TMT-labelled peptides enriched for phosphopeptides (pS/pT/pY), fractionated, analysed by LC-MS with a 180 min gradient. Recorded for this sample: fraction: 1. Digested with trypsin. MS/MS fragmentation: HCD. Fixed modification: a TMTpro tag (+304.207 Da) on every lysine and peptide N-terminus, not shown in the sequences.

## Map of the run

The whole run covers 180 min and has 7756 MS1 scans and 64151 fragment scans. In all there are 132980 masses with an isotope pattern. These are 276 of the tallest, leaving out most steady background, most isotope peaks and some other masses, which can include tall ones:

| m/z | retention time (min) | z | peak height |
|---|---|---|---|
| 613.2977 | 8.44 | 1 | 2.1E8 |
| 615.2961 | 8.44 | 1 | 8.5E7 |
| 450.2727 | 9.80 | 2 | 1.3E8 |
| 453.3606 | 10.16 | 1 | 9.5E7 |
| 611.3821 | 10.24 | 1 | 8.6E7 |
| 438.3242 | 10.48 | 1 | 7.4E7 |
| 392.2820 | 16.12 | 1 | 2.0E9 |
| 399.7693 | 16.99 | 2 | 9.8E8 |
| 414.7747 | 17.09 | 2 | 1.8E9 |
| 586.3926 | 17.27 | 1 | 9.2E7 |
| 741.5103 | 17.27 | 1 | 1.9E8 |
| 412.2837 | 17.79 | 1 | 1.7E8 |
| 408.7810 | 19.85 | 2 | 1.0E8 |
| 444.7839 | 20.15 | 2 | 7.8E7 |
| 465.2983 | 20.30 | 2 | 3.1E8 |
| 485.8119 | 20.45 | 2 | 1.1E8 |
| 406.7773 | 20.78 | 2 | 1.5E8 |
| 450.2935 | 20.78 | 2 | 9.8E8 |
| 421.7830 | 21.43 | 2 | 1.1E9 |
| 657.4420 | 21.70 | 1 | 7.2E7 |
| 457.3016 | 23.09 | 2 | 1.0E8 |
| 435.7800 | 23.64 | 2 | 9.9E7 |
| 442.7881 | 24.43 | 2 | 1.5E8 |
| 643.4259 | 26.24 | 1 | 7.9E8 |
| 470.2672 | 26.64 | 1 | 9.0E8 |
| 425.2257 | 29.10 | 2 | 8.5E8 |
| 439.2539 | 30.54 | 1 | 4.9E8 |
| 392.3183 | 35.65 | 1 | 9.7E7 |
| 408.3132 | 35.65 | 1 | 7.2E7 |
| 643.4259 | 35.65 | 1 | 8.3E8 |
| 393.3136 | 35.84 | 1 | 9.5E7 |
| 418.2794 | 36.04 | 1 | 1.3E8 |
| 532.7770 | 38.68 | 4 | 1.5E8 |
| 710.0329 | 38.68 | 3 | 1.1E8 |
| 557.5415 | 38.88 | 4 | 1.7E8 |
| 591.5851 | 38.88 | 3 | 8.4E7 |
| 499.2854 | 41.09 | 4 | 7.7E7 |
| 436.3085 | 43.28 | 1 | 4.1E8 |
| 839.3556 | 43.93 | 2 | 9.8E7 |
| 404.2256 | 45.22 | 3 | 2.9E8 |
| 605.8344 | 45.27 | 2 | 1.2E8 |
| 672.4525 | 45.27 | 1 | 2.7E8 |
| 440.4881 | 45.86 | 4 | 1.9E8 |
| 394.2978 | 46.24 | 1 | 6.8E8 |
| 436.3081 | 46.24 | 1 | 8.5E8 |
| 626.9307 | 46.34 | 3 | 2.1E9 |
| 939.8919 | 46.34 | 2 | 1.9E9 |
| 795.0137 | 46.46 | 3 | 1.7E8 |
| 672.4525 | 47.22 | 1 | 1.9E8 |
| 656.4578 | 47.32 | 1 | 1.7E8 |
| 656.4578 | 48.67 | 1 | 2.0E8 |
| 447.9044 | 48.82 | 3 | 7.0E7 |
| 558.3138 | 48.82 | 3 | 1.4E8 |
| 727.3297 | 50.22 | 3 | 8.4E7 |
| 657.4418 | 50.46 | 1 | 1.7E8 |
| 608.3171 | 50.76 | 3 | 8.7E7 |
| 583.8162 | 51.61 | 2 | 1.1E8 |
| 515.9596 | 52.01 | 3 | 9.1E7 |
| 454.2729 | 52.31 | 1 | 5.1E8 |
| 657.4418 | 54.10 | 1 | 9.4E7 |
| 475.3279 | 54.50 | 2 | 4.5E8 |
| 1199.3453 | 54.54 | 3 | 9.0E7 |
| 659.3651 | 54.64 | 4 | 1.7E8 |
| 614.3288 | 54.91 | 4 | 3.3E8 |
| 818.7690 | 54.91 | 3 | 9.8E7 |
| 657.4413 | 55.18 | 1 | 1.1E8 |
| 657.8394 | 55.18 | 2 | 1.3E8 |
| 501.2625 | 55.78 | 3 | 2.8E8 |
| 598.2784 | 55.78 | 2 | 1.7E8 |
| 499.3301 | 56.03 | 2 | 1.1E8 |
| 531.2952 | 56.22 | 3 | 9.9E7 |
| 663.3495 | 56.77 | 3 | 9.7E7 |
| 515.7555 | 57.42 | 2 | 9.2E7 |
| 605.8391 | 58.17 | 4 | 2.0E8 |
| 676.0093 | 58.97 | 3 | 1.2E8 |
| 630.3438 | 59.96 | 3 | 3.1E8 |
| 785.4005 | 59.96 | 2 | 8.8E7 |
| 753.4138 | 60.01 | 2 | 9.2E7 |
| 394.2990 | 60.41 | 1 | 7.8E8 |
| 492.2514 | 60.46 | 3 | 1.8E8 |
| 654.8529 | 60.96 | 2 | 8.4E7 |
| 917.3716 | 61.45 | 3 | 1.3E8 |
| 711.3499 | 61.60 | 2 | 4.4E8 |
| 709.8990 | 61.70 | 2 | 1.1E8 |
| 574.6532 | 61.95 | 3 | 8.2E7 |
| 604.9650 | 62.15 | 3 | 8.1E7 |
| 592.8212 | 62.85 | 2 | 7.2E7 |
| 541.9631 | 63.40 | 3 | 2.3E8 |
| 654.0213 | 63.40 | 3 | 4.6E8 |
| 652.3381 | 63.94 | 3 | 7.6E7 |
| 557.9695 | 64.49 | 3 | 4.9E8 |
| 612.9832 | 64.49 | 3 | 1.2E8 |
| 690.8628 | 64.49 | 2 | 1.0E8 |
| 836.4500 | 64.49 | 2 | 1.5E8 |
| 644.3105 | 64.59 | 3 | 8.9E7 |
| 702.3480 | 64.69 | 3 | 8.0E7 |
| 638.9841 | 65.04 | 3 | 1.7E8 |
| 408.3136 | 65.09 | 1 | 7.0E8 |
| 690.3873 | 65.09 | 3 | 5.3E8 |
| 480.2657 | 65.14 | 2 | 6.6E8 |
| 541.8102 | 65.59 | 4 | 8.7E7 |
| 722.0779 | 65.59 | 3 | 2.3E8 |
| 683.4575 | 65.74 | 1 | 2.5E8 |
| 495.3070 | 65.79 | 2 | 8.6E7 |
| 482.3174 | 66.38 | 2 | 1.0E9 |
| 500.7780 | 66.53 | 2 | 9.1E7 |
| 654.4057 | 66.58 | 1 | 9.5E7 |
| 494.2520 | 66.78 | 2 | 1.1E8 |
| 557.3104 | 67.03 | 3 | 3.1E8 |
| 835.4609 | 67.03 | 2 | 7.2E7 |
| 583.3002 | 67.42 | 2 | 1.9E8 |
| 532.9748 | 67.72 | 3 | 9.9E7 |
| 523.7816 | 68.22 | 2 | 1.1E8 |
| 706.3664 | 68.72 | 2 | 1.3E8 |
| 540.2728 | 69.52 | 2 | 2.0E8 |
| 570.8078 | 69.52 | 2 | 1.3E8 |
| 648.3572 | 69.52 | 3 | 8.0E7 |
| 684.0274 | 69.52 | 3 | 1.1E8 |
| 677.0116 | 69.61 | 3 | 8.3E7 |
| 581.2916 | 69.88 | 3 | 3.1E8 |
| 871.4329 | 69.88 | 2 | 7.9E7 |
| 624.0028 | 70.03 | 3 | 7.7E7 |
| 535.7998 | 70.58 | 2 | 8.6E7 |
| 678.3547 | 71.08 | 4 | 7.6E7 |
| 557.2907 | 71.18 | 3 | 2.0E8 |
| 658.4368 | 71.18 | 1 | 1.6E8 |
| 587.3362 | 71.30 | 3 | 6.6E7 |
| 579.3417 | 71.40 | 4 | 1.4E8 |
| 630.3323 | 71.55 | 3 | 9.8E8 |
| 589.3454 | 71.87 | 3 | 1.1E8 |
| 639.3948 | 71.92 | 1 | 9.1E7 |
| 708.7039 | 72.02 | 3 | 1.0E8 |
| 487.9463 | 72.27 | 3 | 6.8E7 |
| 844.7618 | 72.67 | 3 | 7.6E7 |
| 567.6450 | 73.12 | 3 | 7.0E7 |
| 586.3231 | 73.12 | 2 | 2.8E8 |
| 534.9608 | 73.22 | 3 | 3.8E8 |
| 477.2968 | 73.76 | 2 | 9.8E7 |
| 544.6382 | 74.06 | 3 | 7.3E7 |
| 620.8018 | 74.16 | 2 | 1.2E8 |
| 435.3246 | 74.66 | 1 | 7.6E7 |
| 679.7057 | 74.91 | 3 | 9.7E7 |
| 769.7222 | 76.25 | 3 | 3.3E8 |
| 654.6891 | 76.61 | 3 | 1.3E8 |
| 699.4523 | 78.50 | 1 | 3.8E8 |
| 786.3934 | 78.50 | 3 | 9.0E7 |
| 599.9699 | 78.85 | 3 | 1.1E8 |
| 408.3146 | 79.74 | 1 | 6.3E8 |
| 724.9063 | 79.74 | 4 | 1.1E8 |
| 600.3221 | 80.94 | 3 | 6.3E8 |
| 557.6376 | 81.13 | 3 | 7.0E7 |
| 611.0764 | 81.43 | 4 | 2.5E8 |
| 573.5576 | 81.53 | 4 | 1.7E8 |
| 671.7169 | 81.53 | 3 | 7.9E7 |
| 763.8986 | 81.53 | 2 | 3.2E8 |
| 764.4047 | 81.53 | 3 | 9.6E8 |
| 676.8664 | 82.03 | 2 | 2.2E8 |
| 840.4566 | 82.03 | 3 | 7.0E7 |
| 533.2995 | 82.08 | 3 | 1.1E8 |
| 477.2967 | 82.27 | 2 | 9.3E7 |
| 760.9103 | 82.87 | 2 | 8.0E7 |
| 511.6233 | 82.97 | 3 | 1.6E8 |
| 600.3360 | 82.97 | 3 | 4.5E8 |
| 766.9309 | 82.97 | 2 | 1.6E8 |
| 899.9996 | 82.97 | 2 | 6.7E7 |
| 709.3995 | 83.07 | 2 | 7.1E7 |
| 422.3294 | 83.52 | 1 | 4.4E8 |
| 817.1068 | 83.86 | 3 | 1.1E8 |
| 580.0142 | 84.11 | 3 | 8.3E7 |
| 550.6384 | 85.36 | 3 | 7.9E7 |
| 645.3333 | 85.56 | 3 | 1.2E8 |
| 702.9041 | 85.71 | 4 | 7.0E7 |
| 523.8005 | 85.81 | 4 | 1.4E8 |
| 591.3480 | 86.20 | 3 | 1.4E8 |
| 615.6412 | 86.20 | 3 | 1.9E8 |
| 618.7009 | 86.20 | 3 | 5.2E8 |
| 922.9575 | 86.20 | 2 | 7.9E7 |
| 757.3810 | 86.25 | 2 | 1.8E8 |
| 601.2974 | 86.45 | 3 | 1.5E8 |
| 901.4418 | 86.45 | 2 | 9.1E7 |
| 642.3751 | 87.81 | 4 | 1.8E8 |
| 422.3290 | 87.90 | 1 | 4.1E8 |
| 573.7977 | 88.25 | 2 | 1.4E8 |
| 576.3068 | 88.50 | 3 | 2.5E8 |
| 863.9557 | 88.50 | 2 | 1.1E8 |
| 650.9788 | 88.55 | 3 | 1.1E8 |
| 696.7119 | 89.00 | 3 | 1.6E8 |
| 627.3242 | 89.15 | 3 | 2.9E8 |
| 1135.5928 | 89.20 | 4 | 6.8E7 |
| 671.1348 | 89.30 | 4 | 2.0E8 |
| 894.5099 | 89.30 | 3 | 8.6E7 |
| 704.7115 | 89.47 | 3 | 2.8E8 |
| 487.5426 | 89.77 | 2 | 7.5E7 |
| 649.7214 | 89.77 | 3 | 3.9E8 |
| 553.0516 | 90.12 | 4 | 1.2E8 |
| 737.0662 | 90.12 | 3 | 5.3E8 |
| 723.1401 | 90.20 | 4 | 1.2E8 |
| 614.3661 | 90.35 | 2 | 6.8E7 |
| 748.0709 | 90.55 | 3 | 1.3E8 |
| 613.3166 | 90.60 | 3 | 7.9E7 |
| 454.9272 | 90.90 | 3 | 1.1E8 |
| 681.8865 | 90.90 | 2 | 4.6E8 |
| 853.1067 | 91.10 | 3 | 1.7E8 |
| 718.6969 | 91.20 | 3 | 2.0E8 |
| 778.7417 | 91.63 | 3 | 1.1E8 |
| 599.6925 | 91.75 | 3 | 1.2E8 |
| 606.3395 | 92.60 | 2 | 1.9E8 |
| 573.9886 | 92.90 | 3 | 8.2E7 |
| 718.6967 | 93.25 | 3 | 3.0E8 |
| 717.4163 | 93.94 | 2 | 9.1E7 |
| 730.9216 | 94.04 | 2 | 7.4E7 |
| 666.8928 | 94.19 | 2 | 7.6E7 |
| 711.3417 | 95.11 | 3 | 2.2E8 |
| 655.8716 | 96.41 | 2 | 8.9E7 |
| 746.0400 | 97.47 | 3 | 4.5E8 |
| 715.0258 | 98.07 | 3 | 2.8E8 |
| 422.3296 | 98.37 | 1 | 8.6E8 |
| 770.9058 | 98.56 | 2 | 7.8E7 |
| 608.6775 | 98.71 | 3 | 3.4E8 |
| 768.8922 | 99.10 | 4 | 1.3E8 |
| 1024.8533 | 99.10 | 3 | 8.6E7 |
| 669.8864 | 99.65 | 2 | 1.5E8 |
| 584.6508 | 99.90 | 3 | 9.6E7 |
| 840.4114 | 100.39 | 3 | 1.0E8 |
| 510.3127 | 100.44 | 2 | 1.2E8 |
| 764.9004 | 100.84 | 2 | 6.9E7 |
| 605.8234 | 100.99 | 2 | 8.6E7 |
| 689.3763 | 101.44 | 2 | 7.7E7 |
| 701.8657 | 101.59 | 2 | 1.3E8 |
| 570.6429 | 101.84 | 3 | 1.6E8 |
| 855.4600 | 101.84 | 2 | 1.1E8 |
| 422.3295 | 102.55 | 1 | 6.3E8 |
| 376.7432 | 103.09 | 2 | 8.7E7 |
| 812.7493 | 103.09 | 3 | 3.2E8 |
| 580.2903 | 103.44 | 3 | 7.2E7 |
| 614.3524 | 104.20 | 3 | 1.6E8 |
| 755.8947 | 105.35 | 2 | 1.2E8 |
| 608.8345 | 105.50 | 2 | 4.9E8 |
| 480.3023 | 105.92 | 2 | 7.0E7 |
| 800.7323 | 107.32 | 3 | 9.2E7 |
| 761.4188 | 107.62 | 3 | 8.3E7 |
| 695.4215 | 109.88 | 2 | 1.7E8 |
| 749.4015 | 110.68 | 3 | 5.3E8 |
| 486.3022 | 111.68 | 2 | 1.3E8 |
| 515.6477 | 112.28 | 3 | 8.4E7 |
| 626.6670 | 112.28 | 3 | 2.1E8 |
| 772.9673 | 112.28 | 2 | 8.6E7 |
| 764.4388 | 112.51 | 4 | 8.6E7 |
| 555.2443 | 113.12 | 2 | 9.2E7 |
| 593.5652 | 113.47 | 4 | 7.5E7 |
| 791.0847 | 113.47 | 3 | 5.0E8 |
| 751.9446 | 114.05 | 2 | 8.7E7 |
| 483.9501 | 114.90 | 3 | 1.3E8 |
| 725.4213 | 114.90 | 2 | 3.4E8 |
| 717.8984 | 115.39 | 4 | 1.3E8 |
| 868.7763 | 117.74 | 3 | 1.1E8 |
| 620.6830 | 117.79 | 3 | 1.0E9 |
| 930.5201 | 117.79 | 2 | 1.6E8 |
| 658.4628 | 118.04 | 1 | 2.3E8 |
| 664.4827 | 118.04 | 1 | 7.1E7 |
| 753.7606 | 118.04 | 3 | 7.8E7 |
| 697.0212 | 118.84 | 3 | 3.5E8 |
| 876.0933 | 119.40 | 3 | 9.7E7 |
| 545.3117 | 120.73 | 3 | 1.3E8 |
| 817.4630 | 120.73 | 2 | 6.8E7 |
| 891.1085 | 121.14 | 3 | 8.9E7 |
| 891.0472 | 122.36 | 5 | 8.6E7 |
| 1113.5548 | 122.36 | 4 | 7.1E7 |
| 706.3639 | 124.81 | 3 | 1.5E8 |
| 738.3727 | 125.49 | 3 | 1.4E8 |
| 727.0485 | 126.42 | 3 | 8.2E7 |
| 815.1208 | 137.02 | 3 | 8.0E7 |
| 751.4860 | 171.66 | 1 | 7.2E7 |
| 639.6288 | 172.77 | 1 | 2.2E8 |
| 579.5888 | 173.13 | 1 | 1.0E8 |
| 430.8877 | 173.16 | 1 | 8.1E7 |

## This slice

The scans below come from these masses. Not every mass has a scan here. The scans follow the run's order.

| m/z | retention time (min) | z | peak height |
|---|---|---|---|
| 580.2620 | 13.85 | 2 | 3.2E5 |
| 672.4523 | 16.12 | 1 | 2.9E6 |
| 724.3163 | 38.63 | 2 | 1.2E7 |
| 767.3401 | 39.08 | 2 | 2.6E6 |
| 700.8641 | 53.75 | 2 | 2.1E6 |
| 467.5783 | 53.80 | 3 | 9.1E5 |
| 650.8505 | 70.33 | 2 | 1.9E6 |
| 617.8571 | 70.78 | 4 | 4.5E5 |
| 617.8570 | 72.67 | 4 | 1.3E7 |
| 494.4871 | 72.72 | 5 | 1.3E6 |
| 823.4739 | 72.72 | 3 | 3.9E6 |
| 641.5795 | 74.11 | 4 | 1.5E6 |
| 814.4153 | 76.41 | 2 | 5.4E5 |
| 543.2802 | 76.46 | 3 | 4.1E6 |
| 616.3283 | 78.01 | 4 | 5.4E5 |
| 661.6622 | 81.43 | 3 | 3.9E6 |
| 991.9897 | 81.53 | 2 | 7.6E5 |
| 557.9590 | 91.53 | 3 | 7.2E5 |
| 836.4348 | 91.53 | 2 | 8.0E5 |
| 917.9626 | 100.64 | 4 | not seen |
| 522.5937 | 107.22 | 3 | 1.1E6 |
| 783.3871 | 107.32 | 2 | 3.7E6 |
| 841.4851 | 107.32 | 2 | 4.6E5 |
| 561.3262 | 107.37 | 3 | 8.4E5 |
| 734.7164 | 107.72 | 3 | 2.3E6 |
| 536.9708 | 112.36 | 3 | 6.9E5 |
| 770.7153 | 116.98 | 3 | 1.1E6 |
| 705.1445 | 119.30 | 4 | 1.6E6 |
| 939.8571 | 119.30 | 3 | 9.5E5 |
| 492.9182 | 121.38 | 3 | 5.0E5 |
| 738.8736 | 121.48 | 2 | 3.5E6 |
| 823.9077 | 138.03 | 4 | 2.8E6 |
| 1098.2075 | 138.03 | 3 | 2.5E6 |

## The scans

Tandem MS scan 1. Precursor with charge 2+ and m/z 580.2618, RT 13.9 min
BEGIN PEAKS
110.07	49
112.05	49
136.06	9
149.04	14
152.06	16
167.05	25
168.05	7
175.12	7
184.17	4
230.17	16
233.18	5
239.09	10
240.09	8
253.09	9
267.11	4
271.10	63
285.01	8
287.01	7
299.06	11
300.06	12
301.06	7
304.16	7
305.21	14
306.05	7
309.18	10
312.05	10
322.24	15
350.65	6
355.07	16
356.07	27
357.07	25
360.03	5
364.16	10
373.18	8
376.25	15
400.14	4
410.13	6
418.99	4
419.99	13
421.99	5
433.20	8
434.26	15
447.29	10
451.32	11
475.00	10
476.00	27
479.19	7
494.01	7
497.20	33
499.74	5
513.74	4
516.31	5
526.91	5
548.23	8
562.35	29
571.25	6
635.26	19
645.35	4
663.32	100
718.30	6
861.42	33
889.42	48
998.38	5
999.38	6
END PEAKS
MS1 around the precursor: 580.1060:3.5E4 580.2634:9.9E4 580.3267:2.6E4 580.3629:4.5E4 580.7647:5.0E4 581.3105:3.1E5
Annotation: y2 +HD = 271.10, y3 +E = 400.14, y4 +P = 497.20, b1 +E = 434.26, b3 +ND = 663.32, b5 +PE = 889.42, b6++ +H = 513.74, y2-H2O = 253.09, y4-H2O = 479.19, y4-H2O++ = 240.09, a5 = 861.42, precursor-H2O++ = 571.25, int. PEH = 364.16, Imm-H = 110.07, tag ion = 305.21
Top candidate: ENDPEHD - 95%

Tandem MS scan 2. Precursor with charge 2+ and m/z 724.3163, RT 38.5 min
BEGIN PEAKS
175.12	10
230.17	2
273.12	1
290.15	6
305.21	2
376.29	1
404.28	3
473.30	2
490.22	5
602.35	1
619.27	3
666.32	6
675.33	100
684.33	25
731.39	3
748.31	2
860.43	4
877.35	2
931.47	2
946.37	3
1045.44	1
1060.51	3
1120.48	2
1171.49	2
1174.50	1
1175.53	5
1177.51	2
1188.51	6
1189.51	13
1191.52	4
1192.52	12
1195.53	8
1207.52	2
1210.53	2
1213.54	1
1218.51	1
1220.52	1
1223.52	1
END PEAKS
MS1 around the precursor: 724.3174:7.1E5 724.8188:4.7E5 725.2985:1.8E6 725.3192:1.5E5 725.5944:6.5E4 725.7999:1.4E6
Annotation: y1 +R = 175.12, y2 +D = 290.15, y4 +AE = 490.22, y5 +E = 619.27, y6 +E = 748.31, y7 +E = 877.35, b1 +V = 404.28, y2-NH3 = 273.12, y8-H3PO4 = 946.37, b2-H3PO4 = 473.30, b3-H3PO4 = 602.35, b4-H3PO4 = 731.39, b5-H3PO4 = 860.43, b6-H3PO4 = 931.47, b7-H3PO4 = 1060.51, b8-H3PO4 = 1175.53, a1 = 376.29, precursor-H3PO4++ = 675.33, tag ion = 305.21
Top candidate: VS[+79.9663]EEEAEDR - 99%

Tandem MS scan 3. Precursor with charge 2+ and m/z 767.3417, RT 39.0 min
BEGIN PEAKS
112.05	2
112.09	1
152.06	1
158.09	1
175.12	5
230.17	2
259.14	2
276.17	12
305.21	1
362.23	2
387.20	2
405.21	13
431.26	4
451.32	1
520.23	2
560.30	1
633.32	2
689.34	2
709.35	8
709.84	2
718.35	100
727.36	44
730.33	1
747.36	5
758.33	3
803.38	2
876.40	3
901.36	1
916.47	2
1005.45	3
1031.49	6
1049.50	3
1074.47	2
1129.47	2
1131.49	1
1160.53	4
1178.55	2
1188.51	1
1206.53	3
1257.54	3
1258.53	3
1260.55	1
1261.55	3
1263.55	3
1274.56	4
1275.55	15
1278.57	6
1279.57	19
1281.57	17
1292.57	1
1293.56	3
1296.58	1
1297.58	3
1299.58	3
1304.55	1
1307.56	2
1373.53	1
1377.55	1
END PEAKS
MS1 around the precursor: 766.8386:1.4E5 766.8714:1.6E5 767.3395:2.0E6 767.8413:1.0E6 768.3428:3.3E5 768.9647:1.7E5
Annotation: y1 +R = 175.12, y2 +T = 276.17, y3 +E = 405.21, y4 +D = 520.23, y5 +L = 633.32, y6 +N = 747.36, y7 +E = 876.40, y8 +E = 1005.45, b1 +G = 362.23, b5 = 901.36, b7 +LD = 1129.47, y1-NH3 = 158.09, y2-NH3 = 259.14, y3-H2O = 387.20, y6-NH3 = 730.33, y9-H3PO4 = 1074.47, b2-H3PO4 = 431.26, b3-H3PO4 = 560.30, b4-H3PO4 = 689.34, b5-H3PO4 = 803.38, b6-H3PO4 = 916.47, b7-H3PO4 = 1031.49, b8-H3PO4 = 1160.53, precursor-H3PO4++ = 718.35, precursor-H2O++ = 758.33, Imm-R-NH3 = 112.09, tag ion = 305.21
Top candidate: GS[+79.9663]EENLDETR - 99%

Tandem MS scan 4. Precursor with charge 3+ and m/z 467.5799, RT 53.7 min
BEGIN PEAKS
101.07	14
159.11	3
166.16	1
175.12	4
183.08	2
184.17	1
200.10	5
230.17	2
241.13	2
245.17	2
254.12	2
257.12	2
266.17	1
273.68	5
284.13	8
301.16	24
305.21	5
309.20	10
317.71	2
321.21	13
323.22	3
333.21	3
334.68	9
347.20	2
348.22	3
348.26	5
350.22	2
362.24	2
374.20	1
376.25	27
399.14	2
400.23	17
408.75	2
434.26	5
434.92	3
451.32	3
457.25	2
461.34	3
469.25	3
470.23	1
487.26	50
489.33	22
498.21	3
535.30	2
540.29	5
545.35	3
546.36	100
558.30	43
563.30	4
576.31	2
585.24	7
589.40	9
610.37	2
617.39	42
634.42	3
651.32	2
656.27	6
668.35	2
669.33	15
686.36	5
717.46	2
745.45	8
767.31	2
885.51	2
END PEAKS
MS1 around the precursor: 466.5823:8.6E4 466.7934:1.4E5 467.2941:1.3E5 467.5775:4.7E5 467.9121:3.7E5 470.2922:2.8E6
Annotation: y1 +R = 175.12, y3 +GS[+79.9663] = 399.14, y4 +V = 498.21, y5 +S = 585.24, y6 +A = 656.27, b1 +A = 376.25, b2 +L = 489.33, b3 +G = 546.36, b4 +A = 617.39, b5 +Q = 745.45, y3-H3PO4 = 301.16, y4-H3PO4 = 400.23, y5-H3PO4 = 487.26, y6-H3PO4 = 558.30, y7-H3PO4 = 686.36, y7-NH3 = 767.31, b7-H2O = 885.51, a1 = 348.26, a2 = 461.34, a4 = 589.40, a5 = 717.46, precursor-H3PO4+++ = 434.92, int. AQ = 200.10, int. GAQ = 257.12, Imm-Q = 101.07, tag ion = 305.21
Top candidate: ALGAQASVGS[+79.9663]R - 98%

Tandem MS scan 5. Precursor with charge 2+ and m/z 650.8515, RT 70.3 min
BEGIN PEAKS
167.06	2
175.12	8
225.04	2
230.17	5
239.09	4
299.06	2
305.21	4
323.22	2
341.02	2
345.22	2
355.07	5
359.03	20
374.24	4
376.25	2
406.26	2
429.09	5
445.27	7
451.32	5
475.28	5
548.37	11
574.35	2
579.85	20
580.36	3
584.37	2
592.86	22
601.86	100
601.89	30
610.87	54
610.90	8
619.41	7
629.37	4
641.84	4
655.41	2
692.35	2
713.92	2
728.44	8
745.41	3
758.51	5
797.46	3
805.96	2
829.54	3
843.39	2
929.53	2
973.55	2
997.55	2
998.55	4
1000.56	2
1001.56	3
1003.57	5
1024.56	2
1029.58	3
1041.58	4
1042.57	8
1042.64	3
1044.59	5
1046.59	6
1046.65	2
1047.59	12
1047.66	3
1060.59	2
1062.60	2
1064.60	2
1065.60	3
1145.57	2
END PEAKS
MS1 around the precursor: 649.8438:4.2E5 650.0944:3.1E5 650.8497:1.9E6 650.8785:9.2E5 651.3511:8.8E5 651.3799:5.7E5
Annotation: y1 +R = 175.12, y3 +AV = 345.22, y6 +GNI = 629.37, y7 +V = 728.44, b1 +T = 406.26, b5 = 843.39, y8-H3PO4 = 797.46, b2-H3PO4 = 475.28, b3-H3PO4 = 574.35, b5-H3PO4 = 745.41, b7-H3PO4 = 929.53, precursor-H3PO4++ = 601.86, precursor-H2O++ = 641.84, tag ion = 305.21
Top candidate: TS[+79.9663]VGNIAVR - 95%

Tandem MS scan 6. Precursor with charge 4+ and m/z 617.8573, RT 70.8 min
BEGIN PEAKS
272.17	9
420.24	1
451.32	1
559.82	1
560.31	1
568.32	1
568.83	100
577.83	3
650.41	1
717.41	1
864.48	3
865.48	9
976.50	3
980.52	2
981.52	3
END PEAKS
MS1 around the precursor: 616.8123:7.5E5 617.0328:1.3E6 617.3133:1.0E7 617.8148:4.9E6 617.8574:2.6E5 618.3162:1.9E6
Annotation: y1 +K = 451.32, y3 +QA = 650.41
Top candidate: SKT[+79.9663]PPPPPQTVQAK - 20%; alternatively SKTPPPPPQT[+79.9663]VQAK - 10%; alternatively something unlisted - 70%
Too few site-determining ions to place the modification firmly.

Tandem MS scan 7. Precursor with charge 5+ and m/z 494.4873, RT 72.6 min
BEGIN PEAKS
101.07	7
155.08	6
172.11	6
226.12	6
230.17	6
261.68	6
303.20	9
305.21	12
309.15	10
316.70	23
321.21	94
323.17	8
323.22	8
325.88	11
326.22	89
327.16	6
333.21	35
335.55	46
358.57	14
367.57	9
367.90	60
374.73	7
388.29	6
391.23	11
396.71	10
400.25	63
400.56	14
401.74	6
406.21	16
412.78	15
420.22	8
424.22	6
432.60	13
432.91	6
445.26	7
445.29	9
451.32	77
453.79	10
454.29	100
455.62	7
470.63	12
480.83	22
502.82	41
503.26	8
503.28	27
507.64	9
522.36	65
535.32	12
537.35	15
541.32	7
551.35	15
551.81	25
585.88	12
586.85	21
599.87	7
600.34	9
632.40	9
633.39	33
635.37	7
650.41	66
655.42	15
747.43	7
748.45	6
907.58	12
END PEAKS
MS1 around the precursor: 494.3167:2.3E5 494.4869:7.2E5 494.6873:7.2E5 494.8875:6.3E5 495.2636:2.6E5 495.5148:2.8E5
Annotation: y1 +K = 451.32, y2 +A = 522.36, y2++ = 261.68, y3 +Q = 650.41, y8++ = 586.85, y9++ +P = 635.37, b2++ +SK = 412.78, b3++ +T[+79.9663] = 503.28, b4++ +P = 551.81, b5++ +P = 600.34, y3-H2O = 632.40, y3-NH3 = 633.39, b3-H3PO4 = 907.58, b3-H3PO4++ = 454.29, b4-H3PO4++ = 502.82, b5-H3PO4++ = 551.35, b6-H3PO4++ = 599.87, int. PQT-H2O = 309.15, int. PPQ = 323.17, int. PQT = 327.16, int. PPPQ = 420.22, int. PPQT = 424.22, Imm-Q = 101.07, tag ion = 305.21
Top candidate: SKT[+79.9663]PPPPPQTVQAK - 95%

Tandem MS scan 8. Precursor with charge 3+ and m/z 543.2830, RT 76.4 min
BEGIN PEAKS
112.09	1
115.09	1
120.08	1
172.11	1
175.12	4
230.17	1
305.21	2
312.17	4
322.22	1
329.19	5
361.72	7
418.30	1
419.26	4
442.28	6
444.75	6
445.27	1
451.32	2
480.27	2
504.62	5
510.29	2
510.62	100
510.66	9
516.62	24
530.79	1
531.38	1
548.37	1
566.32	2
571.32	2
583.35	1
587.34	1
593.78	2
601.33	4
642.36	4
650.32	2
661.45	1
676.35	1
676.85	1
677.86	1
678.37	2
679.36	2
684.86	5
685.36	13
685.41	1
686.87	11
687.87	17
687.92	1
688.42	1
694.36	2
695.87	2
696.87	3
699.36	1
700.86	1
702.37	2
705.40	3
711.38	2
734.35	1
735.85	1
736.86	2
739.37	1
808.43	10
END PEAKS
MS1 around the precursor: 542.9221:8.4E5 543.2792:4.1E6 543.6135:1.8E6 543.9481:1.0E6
Annotation: y1 +R = 175.12, y3 +PG = 329.19, y4 +L = 442.28, y5 +E = 571.32, y6 +A = 642.36, b1 +N = 419.26, b2 +F = 566.32, b3++ +R = 361.72, b7++ = 593.78, b8++ +L = 650.32, y3-NH3 = 312.17, y7-H3PO4 = 711.38, y8-H3PO4 = 808.43, b3-NH3 = 705.40, b5-H3PO4++ = 444.75, b6-H3PO4++ = 480.27, b8-H3PO4++ = 601.33, b10-H3PO4++ = 678.37, precursor-H3PO4+++ = 510.62, Imm-R-NH3 = 112.09, Imm-F = 120.08, tag ion = 305.21
Top candidate: NFRPS[+79.9663]AELPGR - 99%

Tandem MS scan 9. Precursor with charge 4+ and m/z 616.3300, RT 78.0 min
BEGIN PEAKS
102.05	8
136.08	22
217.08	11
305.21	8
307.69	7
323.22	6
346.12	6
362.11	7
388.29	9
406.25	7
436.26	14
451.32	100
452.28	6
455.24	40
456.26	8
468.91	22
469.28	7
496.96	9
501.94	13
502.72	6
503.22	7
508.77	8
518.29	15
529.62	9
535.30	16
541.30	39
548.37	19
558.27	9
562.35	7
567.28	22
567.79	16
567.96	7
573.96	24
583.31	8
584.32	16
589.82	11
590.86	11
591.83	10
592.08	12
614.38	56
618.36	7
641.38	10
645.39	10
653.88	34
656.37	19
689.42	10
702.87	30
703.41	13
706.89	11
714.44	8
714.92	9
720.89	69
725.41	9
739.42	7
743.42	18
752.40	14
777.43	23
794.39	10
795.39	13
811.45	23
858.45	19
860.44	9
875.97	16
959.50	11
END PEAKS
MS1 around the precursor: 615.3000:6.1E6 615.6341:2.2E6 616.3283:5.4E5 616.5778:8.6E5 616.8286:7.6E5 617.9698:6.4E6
Annotation: y1 +K = 451.32, y2 +Y = 614.38, y2++ = 307.69, y3 +E = 743.42, y4 +D = 858.45, y5 +T = 959.50, b7++ = 589.82, b9++ +PE = 702.87, b9+++ = 468.91, b10++ +V = 752.40, b10+++ = 501.94, b12++ +TD = 860.44, b12+++ = 573.96, y3-H2O = 725.41, b4-H2O = 794.39, b9-H3PO4++ = 653.88, b10-H3PO4++ = 703.41, b12-H3PO4++ = 811.45, b13-H3PO4++ = 875.97, precursor-H3PO4++++ = 591.83, int. TD = 217.08, int. TDE = 346.12, Imm-E = 102.05, Imm-Y = 136.08, tag ion = 305.21, precursor-H3PO4++++ isotope = 592.08
Top candidate: RS[+79.9663]PSRPLPEVTDEYK - 70%; alternatively RSPS[+79.9663]RPLPEVTDEYK - 20%
Too few site-determining ions to place the modification firmly.

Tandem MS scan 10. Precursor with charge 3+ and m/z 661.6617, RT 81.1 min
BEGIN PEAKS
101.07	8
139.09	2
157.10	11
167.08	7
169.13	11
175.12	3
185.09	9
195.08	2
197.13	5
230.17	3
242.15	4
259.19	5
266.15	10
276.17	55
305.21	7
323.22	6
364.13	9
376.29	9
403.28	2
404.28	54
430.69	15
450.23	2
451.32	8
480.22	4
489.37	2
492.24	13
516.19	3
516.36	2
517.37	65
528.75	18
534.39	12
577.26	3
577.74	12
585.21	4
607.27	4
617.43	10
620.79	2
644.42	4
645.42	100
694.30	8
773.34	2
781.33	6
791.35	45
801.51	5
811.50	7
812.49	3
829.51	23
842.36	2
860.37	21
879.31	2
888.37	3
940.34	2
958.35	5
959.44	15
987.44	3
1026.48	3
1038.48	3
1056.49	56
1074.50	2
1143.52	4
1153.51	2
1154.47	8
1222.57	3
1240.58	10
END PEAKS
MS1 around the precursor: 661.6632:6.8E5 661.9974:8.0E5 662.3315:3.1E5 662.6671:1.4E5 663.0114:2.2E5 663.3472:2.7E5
Annotation: y1 +R = 175.12, y2 +T = 276.17, y4 +TD = 492.24, y5 +D = 607.27, y6 +S = 694.30, y7 +P = 791.35, y8 +S[+79.9663] = 958.35, y10 +PV = 1154.47, y10++ = 577.74, b1 +V = 404.28, b2 +L = 517.37, b3 +Q = 645.42, b5 +PS = 829.51, y7-H2O = 773.34, y8-H3PO4 = 860.37, y8-H2O = 940.34, y8-H3PO4++ = 430.69, y9-H3PO4 = 959.44, y9-H3PO4++ = 480.22, y10-H3PO4 = 1056.49, y10-H3PO4++ = 528.75, y11-H3PO4 = 1143.52, y12-H3PO4 = 1240.58, y12-H3PO4++ = 620.79, b5-H2O = 811.50, b5-NH3 = 812.49, a1 = 376.29, a2 = 489.37, a3 = 617.43, a5 = 801.51, int. PS-CO = 157.10, int. PS-H2O = 167.08, int. PV-CO = 169.13, int. PS = 185.09, int. PV = 197.13, int. LQ = 242.15, int. PVS[+79.9663] = 364.13, int. PSDTD = 516.19, Imm-Q = 101.07, tag ion = 305.21
Top candidate: VLQPSPVS[+79.9663]PSDTDTR - 99%

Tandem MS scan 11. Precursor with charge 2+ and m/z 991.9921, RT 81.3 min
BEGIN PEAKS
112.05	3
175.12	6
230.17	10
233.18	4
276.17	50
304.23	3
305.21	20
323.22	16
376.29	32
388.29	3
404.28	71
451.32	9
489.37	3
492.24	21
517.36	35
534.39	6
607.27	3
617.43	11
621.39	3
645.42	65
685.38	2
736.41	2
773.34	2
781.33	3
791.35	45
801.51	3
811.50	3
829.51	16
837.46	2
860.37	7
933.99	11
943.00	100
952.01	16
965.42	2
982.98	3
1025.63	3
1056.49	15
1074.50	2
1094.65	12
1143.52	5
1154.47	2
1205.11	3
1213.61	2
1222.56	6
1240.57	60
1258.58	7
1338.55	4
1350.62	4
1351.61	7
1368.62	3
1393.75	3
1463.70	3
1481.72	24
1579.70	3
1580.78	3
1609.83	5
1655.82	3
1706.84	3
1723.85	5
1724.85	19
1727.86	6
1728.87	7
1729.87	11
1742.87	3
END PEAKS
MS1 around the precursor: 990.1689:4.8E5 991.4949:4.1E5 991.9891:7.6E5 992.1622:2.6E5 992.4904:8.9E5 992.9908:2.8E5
The same neutral mass as scan 10, at another charge and at about the same time. The peaks in common include scan 10's b3, b5, y1, y2, y4, y5, y7 and y10.
Annotation: y1 +R = 175.12, y2 +T = 276.17, y4 +TD = 492.24, y5 +D = 607.27, y7 +PS = 791.35, y10 +PVS[+79.9663] = 1154.47, y12 +PS = 1338.55, y14 +LQ = 1579.70, b1 +V = 404.28, b2 +L = 517.36, b3 +Q = 645.42, b5 +PS = 829.51, b7 +PV = 1025.63, y7-H2O = 773.34, y8-H3PO4 = 860.37, y10-H3PO4 = 1056.49, y11-H3PO4 = 1143.52, y12-H3PO4 = 1240.57, y13-H3PO4 = 1368.62, y14-H3PO4 = 1481.72, b5-H2O = 811.50, b8-H3PO4 = 1094.65, b11-H3PO4 = 1393.75, b13-H3PO4 = 1609.83, a1 = 376.29, a2 = 489.37, a3 = 617.43, a5 = 801.51, precursor-H3PO4++ = 943.00, precursor-H2O++ = 982.98, tag ion = 305.21
Top candidate: VLQPSPVS[+79.9663]PSDTDTR - 99%

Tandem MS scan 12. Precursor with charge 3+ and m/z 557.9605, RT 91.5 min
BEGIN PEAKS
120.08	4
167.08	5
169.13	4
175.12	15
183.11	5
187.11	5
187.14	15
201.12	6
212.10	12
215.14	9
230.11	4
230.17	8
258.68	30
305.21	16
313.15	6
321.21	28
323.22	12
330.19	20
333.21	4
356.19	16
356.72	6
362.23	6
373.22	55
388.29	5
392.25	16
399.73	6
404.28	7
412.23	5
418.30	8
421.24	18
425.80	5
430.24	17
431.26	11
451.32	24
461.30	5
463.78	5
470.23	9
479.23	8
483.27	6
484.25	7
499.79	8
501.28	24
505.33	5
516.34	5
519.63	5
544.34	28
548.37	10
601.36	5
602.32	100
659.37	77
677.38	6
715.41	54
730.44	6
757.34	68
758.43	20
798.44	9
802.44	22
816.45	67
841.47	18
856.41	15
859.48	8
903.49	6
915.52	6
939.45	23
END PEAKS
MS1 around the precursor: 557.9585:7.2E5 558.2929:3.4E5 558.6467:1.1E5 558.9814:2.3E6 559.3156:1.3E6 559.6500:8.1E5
Annotation: y1 +R = 175.12, y3 +PT = 373.22, y4 +Q = 501.28, y5 +T = 602.32, y6 +L = 715.41, y7 +T = 816.45, y8 +V = 915.52, b1 +G = 362.23, b4 +S[+79.9663]LD = 757.34, b5 +V = 856.41, y3-NH3 = 356.19, y4-H2O = 483.27, y4-NH3 = 484.25, y7-H2O = 798.44, y7-H2O++ = 399.73, b2-H3PO4 = 431.26, b3-H3PO4 = 544.34, b4-H3PO4 = 659.37, b5-H3PO4 = 758.43, b6-H3PO4 = 859.48, b6-H2O = 939.45, int. VT-H2O = 183.11, int. TL-CO = 187.14, int. VT = 201.12, int. TQ-H2O = 212.10, int. TL = 215.14, int. TQ = 230.11, tag ion = 305.21
Top candidate: GS[+79.9663]LDVTLTQPTR - 99%

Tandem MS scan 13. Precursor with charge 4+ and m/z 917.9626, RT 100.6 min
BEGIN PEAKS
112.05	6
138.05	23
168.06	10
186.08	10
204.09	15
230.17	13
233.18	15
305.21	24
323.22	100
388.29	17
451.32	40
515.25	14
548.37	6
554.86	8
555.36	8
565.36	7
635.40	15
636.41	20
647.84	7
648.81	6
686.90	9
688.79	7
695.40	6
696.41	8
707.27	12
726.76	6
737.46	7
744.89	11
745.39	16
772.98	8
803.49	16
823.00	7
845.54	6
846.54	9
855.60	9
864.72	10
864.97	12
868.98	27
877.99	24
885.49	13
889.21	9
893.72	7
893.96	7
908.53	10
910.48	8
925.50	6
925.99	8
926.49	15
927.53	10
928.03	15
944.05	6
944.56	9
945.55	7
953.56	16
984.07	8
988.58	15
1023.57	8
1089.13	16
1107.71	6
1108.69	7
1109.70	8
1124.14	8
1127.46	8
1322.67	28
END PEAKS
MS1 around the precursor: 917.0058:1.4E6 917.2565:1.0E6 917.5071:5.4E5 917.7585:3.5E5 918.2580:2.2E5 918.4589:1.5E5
Annotation: y1 +K = 451.32, y2 +N = 565.36, y5 +SEE = 910.48, y6 +L = 1023.57, y9 +PSD = 1322.67, y10++ +K = 877.99, y11++ +V = 927.53, y12++ +L = 984.07, y14++ +PL = 1089.13, b7 = 1127.46, y10-H2O++ = 868.98, b7-H3PO4++ = 515.25, int. PLLVK = 855.60, tag ion = 305.21, y11++ isotope = 928.03
Top candidate: TSS[+79.9663]DHTNPTS[+79.9663]PLLVKPSDLSEENK - 25%; alternatively TSSDHT[+79.9663]NPTS[+79.9663]PLLVKPSDLSEENK - 25%; alternatively TS[+79.9663]SDHTNPTS[+79.9663]PLLVKPSDLSEENK - 20%; alternatively T[+79.9663]SSDHTNPTS[+79.9663]PLLVKPSDLSEENK - 15%; alternatively something unlisted - 15%
Too few site-determining ions to place the modification firmly.

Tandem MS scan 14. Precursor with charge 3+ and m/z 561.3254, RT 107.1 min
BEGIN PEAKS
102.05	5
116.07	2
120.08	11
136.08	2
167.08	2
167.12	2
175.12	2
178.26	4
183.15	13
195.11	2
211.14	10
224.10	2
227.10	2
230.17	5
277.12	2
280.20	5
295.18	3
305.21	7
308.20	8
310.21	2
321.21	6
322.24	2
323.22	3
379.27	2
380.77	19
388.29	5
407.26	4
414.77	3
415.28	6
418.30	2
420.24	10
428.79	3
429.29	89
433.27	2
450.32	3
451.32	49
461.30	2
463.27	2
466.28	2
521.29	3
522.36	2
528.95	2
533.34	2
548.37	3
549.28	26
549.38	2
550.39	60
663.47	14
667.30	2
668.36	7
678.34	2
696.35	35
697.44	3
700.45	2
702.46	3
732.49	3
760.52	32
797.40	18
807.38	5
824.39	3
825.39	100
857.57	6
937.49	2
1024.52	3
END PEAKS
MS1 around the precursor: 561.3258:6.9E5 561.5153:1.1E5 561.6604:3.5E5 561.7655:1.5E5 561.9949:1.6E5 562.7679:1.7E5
Annotation: y1 +K = 451.32, y2 +V = 550.39, y3 +I = 663.47, y4 +P = 760.52, y4++ = 380.77, y5 +P = 857.57, y5++ = 429.29, b1 +D = 420.24, b2 +E = 549.28, b3 +F = 696.35, b4 +E = 825.39, b3-H2O = 678.34, b4-H2O = 807.38, a2 = 521.29, a3 = 668.36, a4 = 797.40, int. PP-CO = 167.12, int. PI-CO = 183.15, int. PP = 195.11, int. PI = 211.14, int. EP = 227.10, int. EF = 277.12, int. PPI = 308.20, int. PIV = 310.21, int. PPIV = 407.26, Imm-E = 102.05, Imm-F = 120.08, tag ion = 305.21
Top candidate: DEFEPPIVK - 99%

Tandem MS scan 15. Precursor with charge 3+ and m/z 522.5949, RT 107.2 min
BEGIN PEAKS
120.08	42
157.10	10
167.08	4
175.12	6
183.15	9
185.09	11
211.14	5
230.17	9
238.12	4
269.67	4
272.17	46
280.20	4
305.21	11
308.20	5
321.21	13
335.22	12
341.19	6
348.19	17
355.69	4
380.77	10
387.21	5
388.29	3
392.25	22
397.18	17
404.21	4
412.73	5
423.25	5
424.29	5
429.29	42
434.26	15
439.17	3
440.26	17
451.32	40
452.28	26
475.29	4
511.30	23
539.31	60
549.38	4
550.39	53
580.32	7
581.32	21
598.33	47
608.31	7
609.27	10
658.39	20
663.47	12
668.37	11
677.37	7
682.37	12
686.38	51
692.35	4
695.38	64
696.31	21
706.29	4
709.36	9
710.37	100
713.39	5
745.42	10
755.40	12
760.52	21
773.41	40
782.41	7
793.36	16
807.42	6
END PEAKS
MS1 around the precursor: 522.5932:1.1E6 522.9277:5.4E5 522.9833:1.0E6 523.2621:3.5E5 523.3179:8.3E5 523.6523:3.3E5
Annotation: y1 +R = 175.12, y2 +P = 272.17, y3 +S[+79.9663] = 439.17, y5 +AV = 609.27, y6 +S = 696.31, y7 +P = 793.36, y7++ = 397.18, b1 +F = 452.28, b2 +S = 539.31, b3 +F = 686.38, b4 +S = 773.41, y3-H3PO4 = 341.19, y4-H3PO4 = 440.26, y5-H3PO4 = 511.30, y6-H3PO4 = 598.33, y7-H3PO4 = 695.38, y7-H3PO4++ = 348.19, y8-H3PO4 = 782.41, b3-H2O = 668.37, b4-H2O = 755.40, a1 = 424.29, a3 = 658.39, a4 = 745.42, int. SP-CO = 157.10, int. SP-H2O = 167.08, int. SP = 185.09, Imm-F = 120.08, tag ion = 305.21
Top candidate: FSFSPSAVS[+79.9663]PR - 99%

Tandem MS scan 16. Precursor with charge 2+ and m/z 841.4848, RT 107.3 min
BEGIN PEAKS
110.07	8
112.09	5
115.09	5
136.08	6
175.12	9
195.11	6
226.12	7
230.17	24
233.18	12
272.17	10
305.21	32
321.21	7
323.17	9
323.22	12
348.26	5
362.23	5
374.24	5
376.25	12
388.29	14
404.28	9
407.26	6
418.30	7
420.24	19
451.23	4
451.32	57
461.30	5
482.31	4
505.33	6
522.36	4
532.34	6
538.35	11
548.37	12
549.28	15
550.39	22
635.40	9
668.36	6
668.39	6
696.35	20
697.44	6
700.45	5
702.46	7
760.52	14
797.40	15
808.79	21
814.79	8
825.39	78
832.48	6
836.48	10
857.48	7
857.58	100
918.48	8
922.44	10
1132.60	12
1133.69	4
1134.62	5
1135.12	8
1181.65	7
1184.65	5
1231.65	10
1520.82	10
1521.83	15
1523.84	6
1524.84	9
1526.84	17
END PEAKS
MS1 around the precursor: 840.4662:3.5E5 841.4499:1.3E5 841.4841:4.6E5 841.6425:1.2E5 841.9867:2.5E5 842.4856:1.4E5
The same neutral mass as scan 14, in a different charge state and at about the same time. Shared peaks include that scan's b1, b2, b3, b4, y1, y2, y4 and y5.
Annotation: y1 +K = 451.32, y2 +V = 550.39, y4 +PI = 760.52, y5 +P = 857.58, y7 +FE = 1133.69, b1 +D = 420.24, b2 +E = 549.28, b3 +F = 696.35, b4 +E = 825.39, b5 +P = 922.44, b8 +PIV = 1231.65, a3 = 668.36, a4 = 797.40, precursor-H2O++ = 832.48, int. PP = 195.11, int. PPIV = 407.26, tag ion = 305.21
Top candidate: DEFEPPIVK - 99%

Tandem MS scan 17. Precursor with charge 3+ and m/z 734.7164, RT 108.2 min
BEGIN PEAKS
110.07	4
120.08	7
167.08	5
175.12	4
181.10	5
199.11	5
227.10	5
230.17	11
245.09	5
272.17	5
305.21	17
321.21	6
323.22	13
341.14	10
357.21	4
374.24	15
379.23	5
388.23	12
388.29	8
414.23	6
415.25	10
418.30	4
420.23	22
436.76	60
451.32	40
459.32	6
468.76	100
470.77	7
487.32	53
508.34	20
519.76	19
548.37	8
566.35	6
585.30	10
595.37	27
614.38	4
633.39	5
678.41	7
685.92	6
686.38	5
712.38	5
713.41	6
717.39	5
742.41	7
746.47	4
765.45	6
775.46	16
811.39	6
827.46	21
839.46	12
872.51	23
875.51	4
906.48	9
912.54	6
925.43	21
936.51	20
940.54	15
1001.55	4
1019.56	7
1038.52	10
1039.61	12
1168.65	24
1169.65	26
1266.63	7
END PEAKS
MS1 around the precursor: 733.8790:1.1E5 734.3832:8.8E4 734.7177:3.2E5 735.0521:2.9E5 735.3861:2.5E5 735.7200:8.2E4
Annotation: y1 +K = 451.32, y2 +G = 508.34, y3 +S = 595.37, y4 +M[+15.9949] = 742.41, y5 +P = 839.46, y5++ = 420.23, y6 +P = 936.51, y6++ = 468.76, b2 +S[+79.9663]L = 585.30, b4 +PE = 811.39, b5 +N = 925.43, b6 +I = 1038.52, b8 +VE = 1266.63, y4-CH4SO = 678.41, y5-CH4SO = 775.46, y5-CH4SO++ = 388.23, y6-CH4SO = 872.51, y6-CH4SO++ = 436.76, y7-CH4SO = 1001.55, b2-H3PO4 = 487.32, b4-H3PO4 = 713.41, b5-H3PO4 = 827.46, b6-H3PO4 = 940.54, b7-H3PO4 = 1039.61, b8-H3PO4 = 1168.65, int. PE-CO = 199.11, int. PE = 227.10, int. PM[+15.9949] = 245.09, int. PEN = 341.14, tag ion = 305.21, b8-H3PO4 isotope = 1169.65
Top candidate: S[+79.9663]LPENIVEPPM[+15.9949]SGK - 99%

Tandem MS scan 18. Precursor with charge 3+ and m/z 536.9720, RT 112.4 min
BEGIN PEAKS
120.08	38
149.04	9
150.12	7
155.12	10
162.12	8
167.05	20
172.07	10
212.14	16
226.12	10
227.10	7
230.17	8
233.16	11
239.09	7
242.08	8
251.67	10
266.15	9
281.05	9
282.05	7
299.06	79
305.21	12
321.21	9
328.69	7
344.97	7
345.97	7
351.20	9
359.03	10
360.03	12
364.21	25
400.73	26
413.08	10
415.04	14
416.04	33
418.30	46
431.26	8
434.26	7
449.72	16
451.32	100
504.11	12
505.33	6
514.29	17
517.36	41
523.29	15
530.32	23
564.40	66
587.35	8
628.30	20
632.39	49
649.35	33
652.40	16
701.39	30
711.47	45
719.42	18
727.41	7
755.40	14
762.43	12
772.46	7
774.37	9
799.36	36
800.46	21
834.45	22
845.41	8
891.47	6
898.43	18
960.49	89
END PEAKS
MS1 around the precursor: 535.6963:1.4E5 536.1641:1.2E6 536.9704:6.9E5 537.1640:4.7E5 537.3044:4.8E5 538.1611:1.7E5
Annotation: y1 +K = 451.32, y2 +I = 564.40, y3 +F = 711.47, b3 +S[+79.9663]GV = 628.30, b5 +GN = 799.36, b6 +V = 898.43, b2-H3PO4 = 431.26, b3-H3PO4 = 530.32, b4-H3PO4 = 587.35, b5-H3PO4 = 701.39, b6-H3PO4 = 800.46, Imm-F = 120.08, tag ion = 305.21
Top candidate: S[+79.9663]GVGNVFIK - 98%

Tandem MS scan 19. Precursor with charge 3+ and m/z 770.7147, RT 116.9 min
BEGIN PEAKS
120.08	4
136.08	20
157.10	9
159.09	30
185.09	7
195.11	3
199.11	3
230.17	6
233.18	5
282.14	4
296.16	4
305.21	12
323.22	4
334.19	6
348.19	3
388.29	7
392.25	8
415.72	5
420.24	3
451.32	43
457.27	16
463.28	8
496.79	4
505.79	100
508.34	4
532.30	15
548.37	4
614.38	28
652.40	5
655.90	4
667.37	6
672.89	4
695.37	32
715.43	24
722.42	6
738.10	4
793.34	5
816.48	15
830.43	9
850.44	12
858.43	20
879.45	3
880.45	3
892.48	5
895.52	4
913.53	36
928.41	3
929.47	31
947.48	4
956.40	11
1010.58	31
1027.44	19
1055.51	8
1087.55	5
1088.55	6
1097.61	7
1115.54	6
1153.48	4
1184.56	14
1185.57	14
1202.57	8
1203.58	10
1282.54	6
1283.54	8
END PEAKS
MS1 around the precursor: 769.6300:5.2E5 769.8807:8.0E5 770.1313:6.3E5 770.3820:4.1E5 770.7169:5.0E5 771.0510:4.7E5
Annotation: y1 +K = 451.32, y2 +Y = 614.38, y3 +T = 715.43, y4 +T = 816.48, y5 +P = 913.53, y5++ = 457.27, y6 +P = 1010.58, y6++ = 505.79, y7 +S = 1097.61, b1 +S = 392.25, b2 +A = 463.28, b4 +S[+79.9663]Y = 793.34, b5 +Y = 956.40, b6 +A = 1027.44, y5-H2O = 895.52, y6-H2O++ = 496.79, b3-H3PO4 = 532.30, b4-H3PO4 = 695.37, b5-H3PO4 = 858.43, b6-H3PO4 = 929.47, b7-H3PO4 = 1115.54, b8-H3PO4 = 1202.57, b8-H2O = 1282.54, a5 = 928.41, int. SP-CO = 157.10, int. SP = 185.09, int. PP = 195.11, int. PT = 199.11, int. SPP = 282.14, int. PPT = 296.16, Imm-Y = 136.08, Imm-W = 159.09, tag ion = 305.21, b8-H3PO4 isotope = 1203.58, b8-H2O isotope = 1283.54
Top candidate: SAS[+79.9663]YYAWSPPTTYK - 99%

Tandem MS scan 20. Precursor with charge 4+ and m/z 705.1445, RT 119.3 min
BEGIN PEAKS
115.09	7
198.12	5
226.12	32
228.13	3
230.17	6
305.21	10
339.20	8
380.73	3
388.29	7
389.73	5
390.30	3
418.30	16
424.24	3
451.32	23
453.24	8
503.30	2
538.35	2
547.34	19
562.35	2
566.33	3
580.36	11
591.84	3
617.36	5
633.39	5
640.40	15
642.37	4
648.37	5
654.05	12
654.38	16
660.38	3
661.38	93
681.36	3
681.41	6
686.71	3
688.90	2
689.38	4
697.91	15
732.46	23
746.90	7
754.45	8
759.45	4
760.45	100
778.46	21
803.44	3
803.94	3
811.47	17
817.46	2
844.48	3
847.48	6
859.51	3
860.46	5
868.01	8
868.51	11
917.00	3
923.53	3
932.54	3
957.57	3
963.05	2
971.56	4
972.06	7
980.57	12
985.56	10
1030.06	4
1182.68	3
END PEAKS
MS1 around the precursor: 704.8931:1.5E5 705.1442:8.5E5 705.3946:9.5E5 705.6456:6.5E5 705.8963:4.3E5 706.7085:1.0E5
Annotation: y1 +K = 451.32, y2 +E = 580.36, y3 +T = 681.41, y4 +P = 778.46, y4++ = 389.73, y6++ +KS[+79.9663] = 689.38, y7++ +D = 746.90, y8++ +L = 803.44, y9++ +N = 860.46, y10++ +L = 917.00, y12+++ +PQ = 686.71, b1 +L = 418.30, b2 +E = 547.34, b3 +N = 661.38, b4 +V = 760.45, b6 +PQ = 985.56, y2-H2O = 562.35, y4-H2O++ = 380.73, y5-H3PO4 = 847.48, y5-H3PO4++ = 424.24, y6-H3PO4++ = 640.40, y7-H3PO4++ = 697.91, y8-H3PO4++ = 754.45, y9-H3PO4++ = 811.47, y10-H3PO4++ = 868.01, y12-H3PO4++ = 980.57, b12-H3PO4++ = 971.56, a1 = 390.30, a3 = 633.39, a4 = 732.46, a6 = 957.57, int. PQ-CO = 198.12, int. PQ = 226.12, int. LN = 228.13, int. PQL = 339.20, int. PQLN = 453.24, int. PQLNL = 566.33, int. PQLNLD = 681.36, tag ion = 305.21, y8++ isotope = 803.94, y10-H3PO4++ isotope = 868.51, b12-H3PO4++ isotope = 972.06
Top candidate: LENVPQLNLDKS[+79.9663]PTEK - 99%

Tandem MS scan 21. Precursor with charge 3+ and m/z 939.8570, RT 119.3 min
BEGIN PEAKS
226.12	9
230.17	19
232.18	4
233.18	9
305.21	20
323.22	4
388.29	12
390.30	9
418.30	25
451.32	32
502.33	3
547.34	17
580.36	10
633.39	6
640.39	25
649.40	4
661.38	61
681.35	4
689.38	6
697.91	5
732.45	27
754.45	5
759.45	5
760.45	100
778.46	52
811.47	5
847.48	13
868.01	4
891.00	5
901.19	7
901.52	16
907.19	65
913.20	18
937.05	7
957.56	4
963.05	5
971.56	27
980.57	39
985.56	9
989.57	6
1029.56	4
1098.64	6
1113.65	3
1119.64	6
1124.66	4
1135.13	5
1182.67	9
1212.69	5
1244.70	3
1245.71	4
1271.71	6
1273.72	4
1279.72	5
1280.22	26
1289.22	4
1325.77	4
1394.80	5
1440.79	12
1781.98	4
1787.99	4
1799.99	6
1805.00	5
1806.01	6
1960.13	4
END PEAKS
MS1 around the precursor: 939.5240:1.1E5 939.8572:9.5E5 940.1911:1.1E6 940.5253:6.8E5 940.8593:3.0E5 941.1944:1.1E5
Same neutral mass as scan 20, at another charge and at about the same time. Recurring here: scan 20's b2, b3, b4, b6, y1, y2, y4 and y6++.
Annotation: y1 +K = 451.32, y2 +E = 580.36, y4 +PT = 778.46, y6++ +KS[+79.9663] = 689.38, y12++ = 1029.56, b1 +L = 418.30, b2 +E = 547.34, b3 +N = 661.38, b4 +V = 760.45, b6 +PQ = 985.56, b7 +L = 1098.64, b8 +N = 1212.69, b9 +L = 1325.77, b10 +D = 1440.79, b11++ +K = 937.05, y5-H3PO4 = 847.48, y6-H3PO4++ = 640.39, y7-H3PO4 = 1394.80, y7-H3PO4++ = 697.91, y8-H3PO4++ = 754.45, y9-H3PO4++ = 811.47, y10-H3PO4++ = 868.01, y12-H3PO4 = 1960.13, y12-H3PO4++ = 980.57, b12-H3PO4++ = 971.56, b15-H3PO4++ = 1135.13, a1 = 390.30, a3 = 633.39, a4 = 732.45, a6 = 957.56, precursor-H3PO4+++ = 907.19, int. PQ = 226.12, int. PQLNLD = 681.35, tag ion = 305.21
Top candidate: LENVPQLNLDKS[+79.9663]PTEK - 99%

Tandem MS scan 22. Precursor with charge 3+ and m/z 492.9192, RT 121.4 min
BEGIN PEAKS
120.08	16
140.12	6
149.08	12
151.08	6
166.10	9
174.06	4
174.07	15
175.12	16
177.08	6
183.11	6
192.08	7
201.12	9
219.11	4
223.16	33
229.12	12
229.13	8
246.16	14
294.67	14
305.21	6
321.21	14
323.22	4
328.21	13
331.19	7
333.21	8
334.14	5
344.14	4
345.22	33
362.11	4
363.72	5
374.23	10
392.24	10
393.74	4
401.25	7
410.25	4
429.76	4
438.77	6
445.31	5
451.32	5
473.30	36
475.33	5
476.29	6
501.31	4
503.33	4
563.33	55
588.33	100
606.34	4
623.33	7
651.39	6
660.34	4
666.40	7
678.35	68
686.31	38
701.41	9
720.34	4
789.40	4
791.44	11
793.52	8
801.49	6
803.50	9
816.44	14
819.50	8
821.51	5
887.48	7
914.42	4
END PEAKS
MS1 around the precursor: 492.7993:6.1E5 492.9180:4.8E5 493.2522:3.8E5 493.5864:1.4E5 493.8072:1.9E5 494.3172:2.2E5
Annotation: y1 +R = 175.12, y2 +A = 246.16, y3 +V = 345.22, y5 +AF = 563.33, y6 +D = 678.35, y7 +L = 791.44, b3 +S[+79.9663]VD = 686.31, b5 +LD = 914.42, y2-NH3 = 229.13, y6-H2O = 660.34, b2-H3PO4 = 473.30, b3-H3PO4 = 588.33, b4-H3PO4 = 701.41, b5-H3PO4 = 816.44, b6-H3PO4 = 887.48, int. DL-CO = 201.12, int. AF = 219.11, int. DL = 229.12, int. DAF = 334.14, int. DLD = 344.14, Imm-F = 120.08, tag ion = 305.21
Top candidate: S[+79.9663]VDLDAFVAR - 95%

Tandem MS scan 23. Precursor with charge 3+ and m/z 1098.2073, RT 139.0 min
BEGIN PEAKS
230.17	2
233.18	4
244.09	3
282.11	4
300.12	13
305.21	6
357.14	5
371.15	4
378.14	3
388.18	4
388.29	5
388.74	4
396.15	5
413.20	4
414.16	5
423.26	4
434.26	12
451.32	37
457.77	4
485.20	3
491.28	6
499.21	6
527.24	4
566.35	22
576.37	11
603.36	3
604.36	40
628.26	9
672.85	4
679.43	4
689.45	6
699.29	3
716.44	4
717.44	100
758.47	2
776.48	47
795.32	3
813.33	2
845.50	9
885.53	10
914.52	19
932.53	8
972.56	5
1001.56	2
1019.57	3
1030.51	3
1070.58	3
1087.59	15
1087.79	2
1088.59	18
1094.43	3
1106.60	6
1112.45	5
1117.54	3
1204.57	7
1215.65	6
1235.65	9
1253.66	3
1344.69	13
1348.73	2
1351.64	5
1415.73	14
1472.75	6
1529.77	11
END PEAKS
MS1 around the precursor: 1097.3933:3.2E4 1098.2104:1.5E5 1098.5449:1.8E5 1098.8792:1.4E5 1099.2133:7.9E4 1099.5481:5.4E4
Annotation: y1 +K = 451.32, y2 +D = 566.35, y3 +L = 679.43, y4 +P = 776.48, y4++ = 388.74, y6 +SS[+79.9663] = 1030.51, y7 +S = 1117.54, y8 +S = 1204.57, y9 +F = 1351.64, b1 +E = 434.26, b2 +G = 491.28, b3 +L = 604.36, b4 +L = 717.44, b6 +PA = 885.53, b7 +S = 972.56, b8 +D = 1087.59, b9 +Q = 1215.65, b10 +E = 1344.69, b11 +A = 1415.73, b12 +G = 1472.75, b13 +G = 1529.77, y4-H2O = 758.47, y5-H3PO4 = 845.50, y5-H3PO4++ = 423.26, y6-H3PO4 = 932.53, y7-H3PO4 = 1019.57, y8-H3PO4 = 1106.60, y9-H3PO4 = 1253.66, a3 = 576.37, a4 = 689.45, int. DQ = 244.09, int. PSD-H2O = 282.11, int. PSD = 300.12, int. GPSD = 357.14, int. PASD = 371.15, int. S[+79.9663]PL = 378.14, int. PSDI = 413.20, int. PASDQ = 499.21, int. PASDQE = 628.26, tag ion = 305.21, b8 isotope = 1088.59
Top candidate: EGLLPASDQEAGGPSDIFSSSS[+79.9663]PLDK - 98%

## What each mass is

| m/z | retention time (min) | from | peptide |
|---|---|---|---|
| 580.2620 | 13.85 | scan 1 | ENDPEHD |
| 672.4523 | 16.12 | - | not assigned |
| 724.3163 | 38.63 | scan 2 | VS[+79.9663]EEEAEDR |
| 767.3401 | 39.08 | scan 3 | GS[+79.9663]EENLDETR |
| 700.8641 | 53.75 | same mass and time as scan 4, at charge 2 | ALGAQASVGS[+79.9663]R |
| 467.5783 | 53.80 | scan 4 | ALGAQASVGS[+79.9663]R |
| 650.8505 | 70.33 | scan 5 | TS[+79.9663]VGNIAVR |
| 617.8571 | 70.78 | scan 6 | SKT[+79.9663]PPPPPQTVQAK (only a guess) |
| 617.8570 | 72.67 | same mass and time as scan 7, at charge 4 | SKT[+79.9663]PPPPPQTVQAK |
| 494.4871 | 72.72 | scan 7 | SKT[+79.9663]PPPPPQTVQAK |
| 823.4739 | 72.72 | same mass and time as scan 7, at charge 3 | SKT[+79.9663]PPPPPQTVQAK |
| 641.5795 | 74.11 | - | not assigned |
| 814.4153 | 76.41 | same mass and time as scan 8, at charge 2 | NFRPS[+79.9663]AELPGR |
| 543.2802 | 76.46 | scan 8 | NFRPS[+79.9663]AELPGR |
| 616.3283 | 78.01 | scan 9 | RS[+79.9663]PSRPLPEVTDEYK (site uncertain) |
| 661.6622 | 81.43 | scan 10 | VLQPSPVS[+79.9663]PSDTDTR |
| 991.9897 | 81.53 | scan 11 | VLQPSPVS[+79.9663]PSDTDTR |
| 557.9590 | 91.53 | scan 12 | GS[+79.9663]LDVTLTQPTR |
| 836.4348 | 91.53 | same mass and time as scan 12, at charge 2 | GS[+79.9663]LDVTLTQPTR |
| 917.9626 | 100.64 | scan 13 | TSS[+79.9663]DHTNPTS[+79.9663]PLLVKPSDLSEENK (only a guess) |
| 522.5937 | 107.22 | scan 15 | FSFSPSAVS[+79.9663]PR |
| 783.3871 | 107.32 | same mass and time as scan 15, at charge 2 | FSFSPSAVS[+79.9663]PR |
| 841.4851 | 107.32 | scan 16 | DEFEPPIVK |
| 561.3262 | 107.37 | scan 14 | DEFEPPIVK |
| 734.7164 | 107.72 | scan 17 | S[+79.9663]LPENIVEPPM[+15.9949]SGK |
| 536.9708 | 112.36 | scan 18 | S[+79.9663]GVGNVFIK |
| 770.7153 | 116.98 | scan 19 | SAS[+79.9663]YYAWSPPTTYK |
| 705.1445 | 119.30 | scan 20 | LENVPQLNLDKS[+79.9663]PTEK |
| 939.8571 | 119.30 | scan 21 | LENVPQLNLDKS[+79.9663]PTEK |
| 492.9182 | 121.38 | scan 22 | S[+79.9663]VDLDAFVAR |
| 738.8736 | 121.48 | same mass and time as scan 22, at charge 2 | S[+79.9663]VDLDAFVAR |
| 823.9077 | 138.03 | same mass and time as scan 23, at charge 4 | EGLLPASDQEAGGPSDIFSSSS[+79.9663]PLDK |
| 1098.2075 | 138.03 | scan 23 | EGLLPASDQEAGGPSDIFSSSS[+79.9663]PLDK |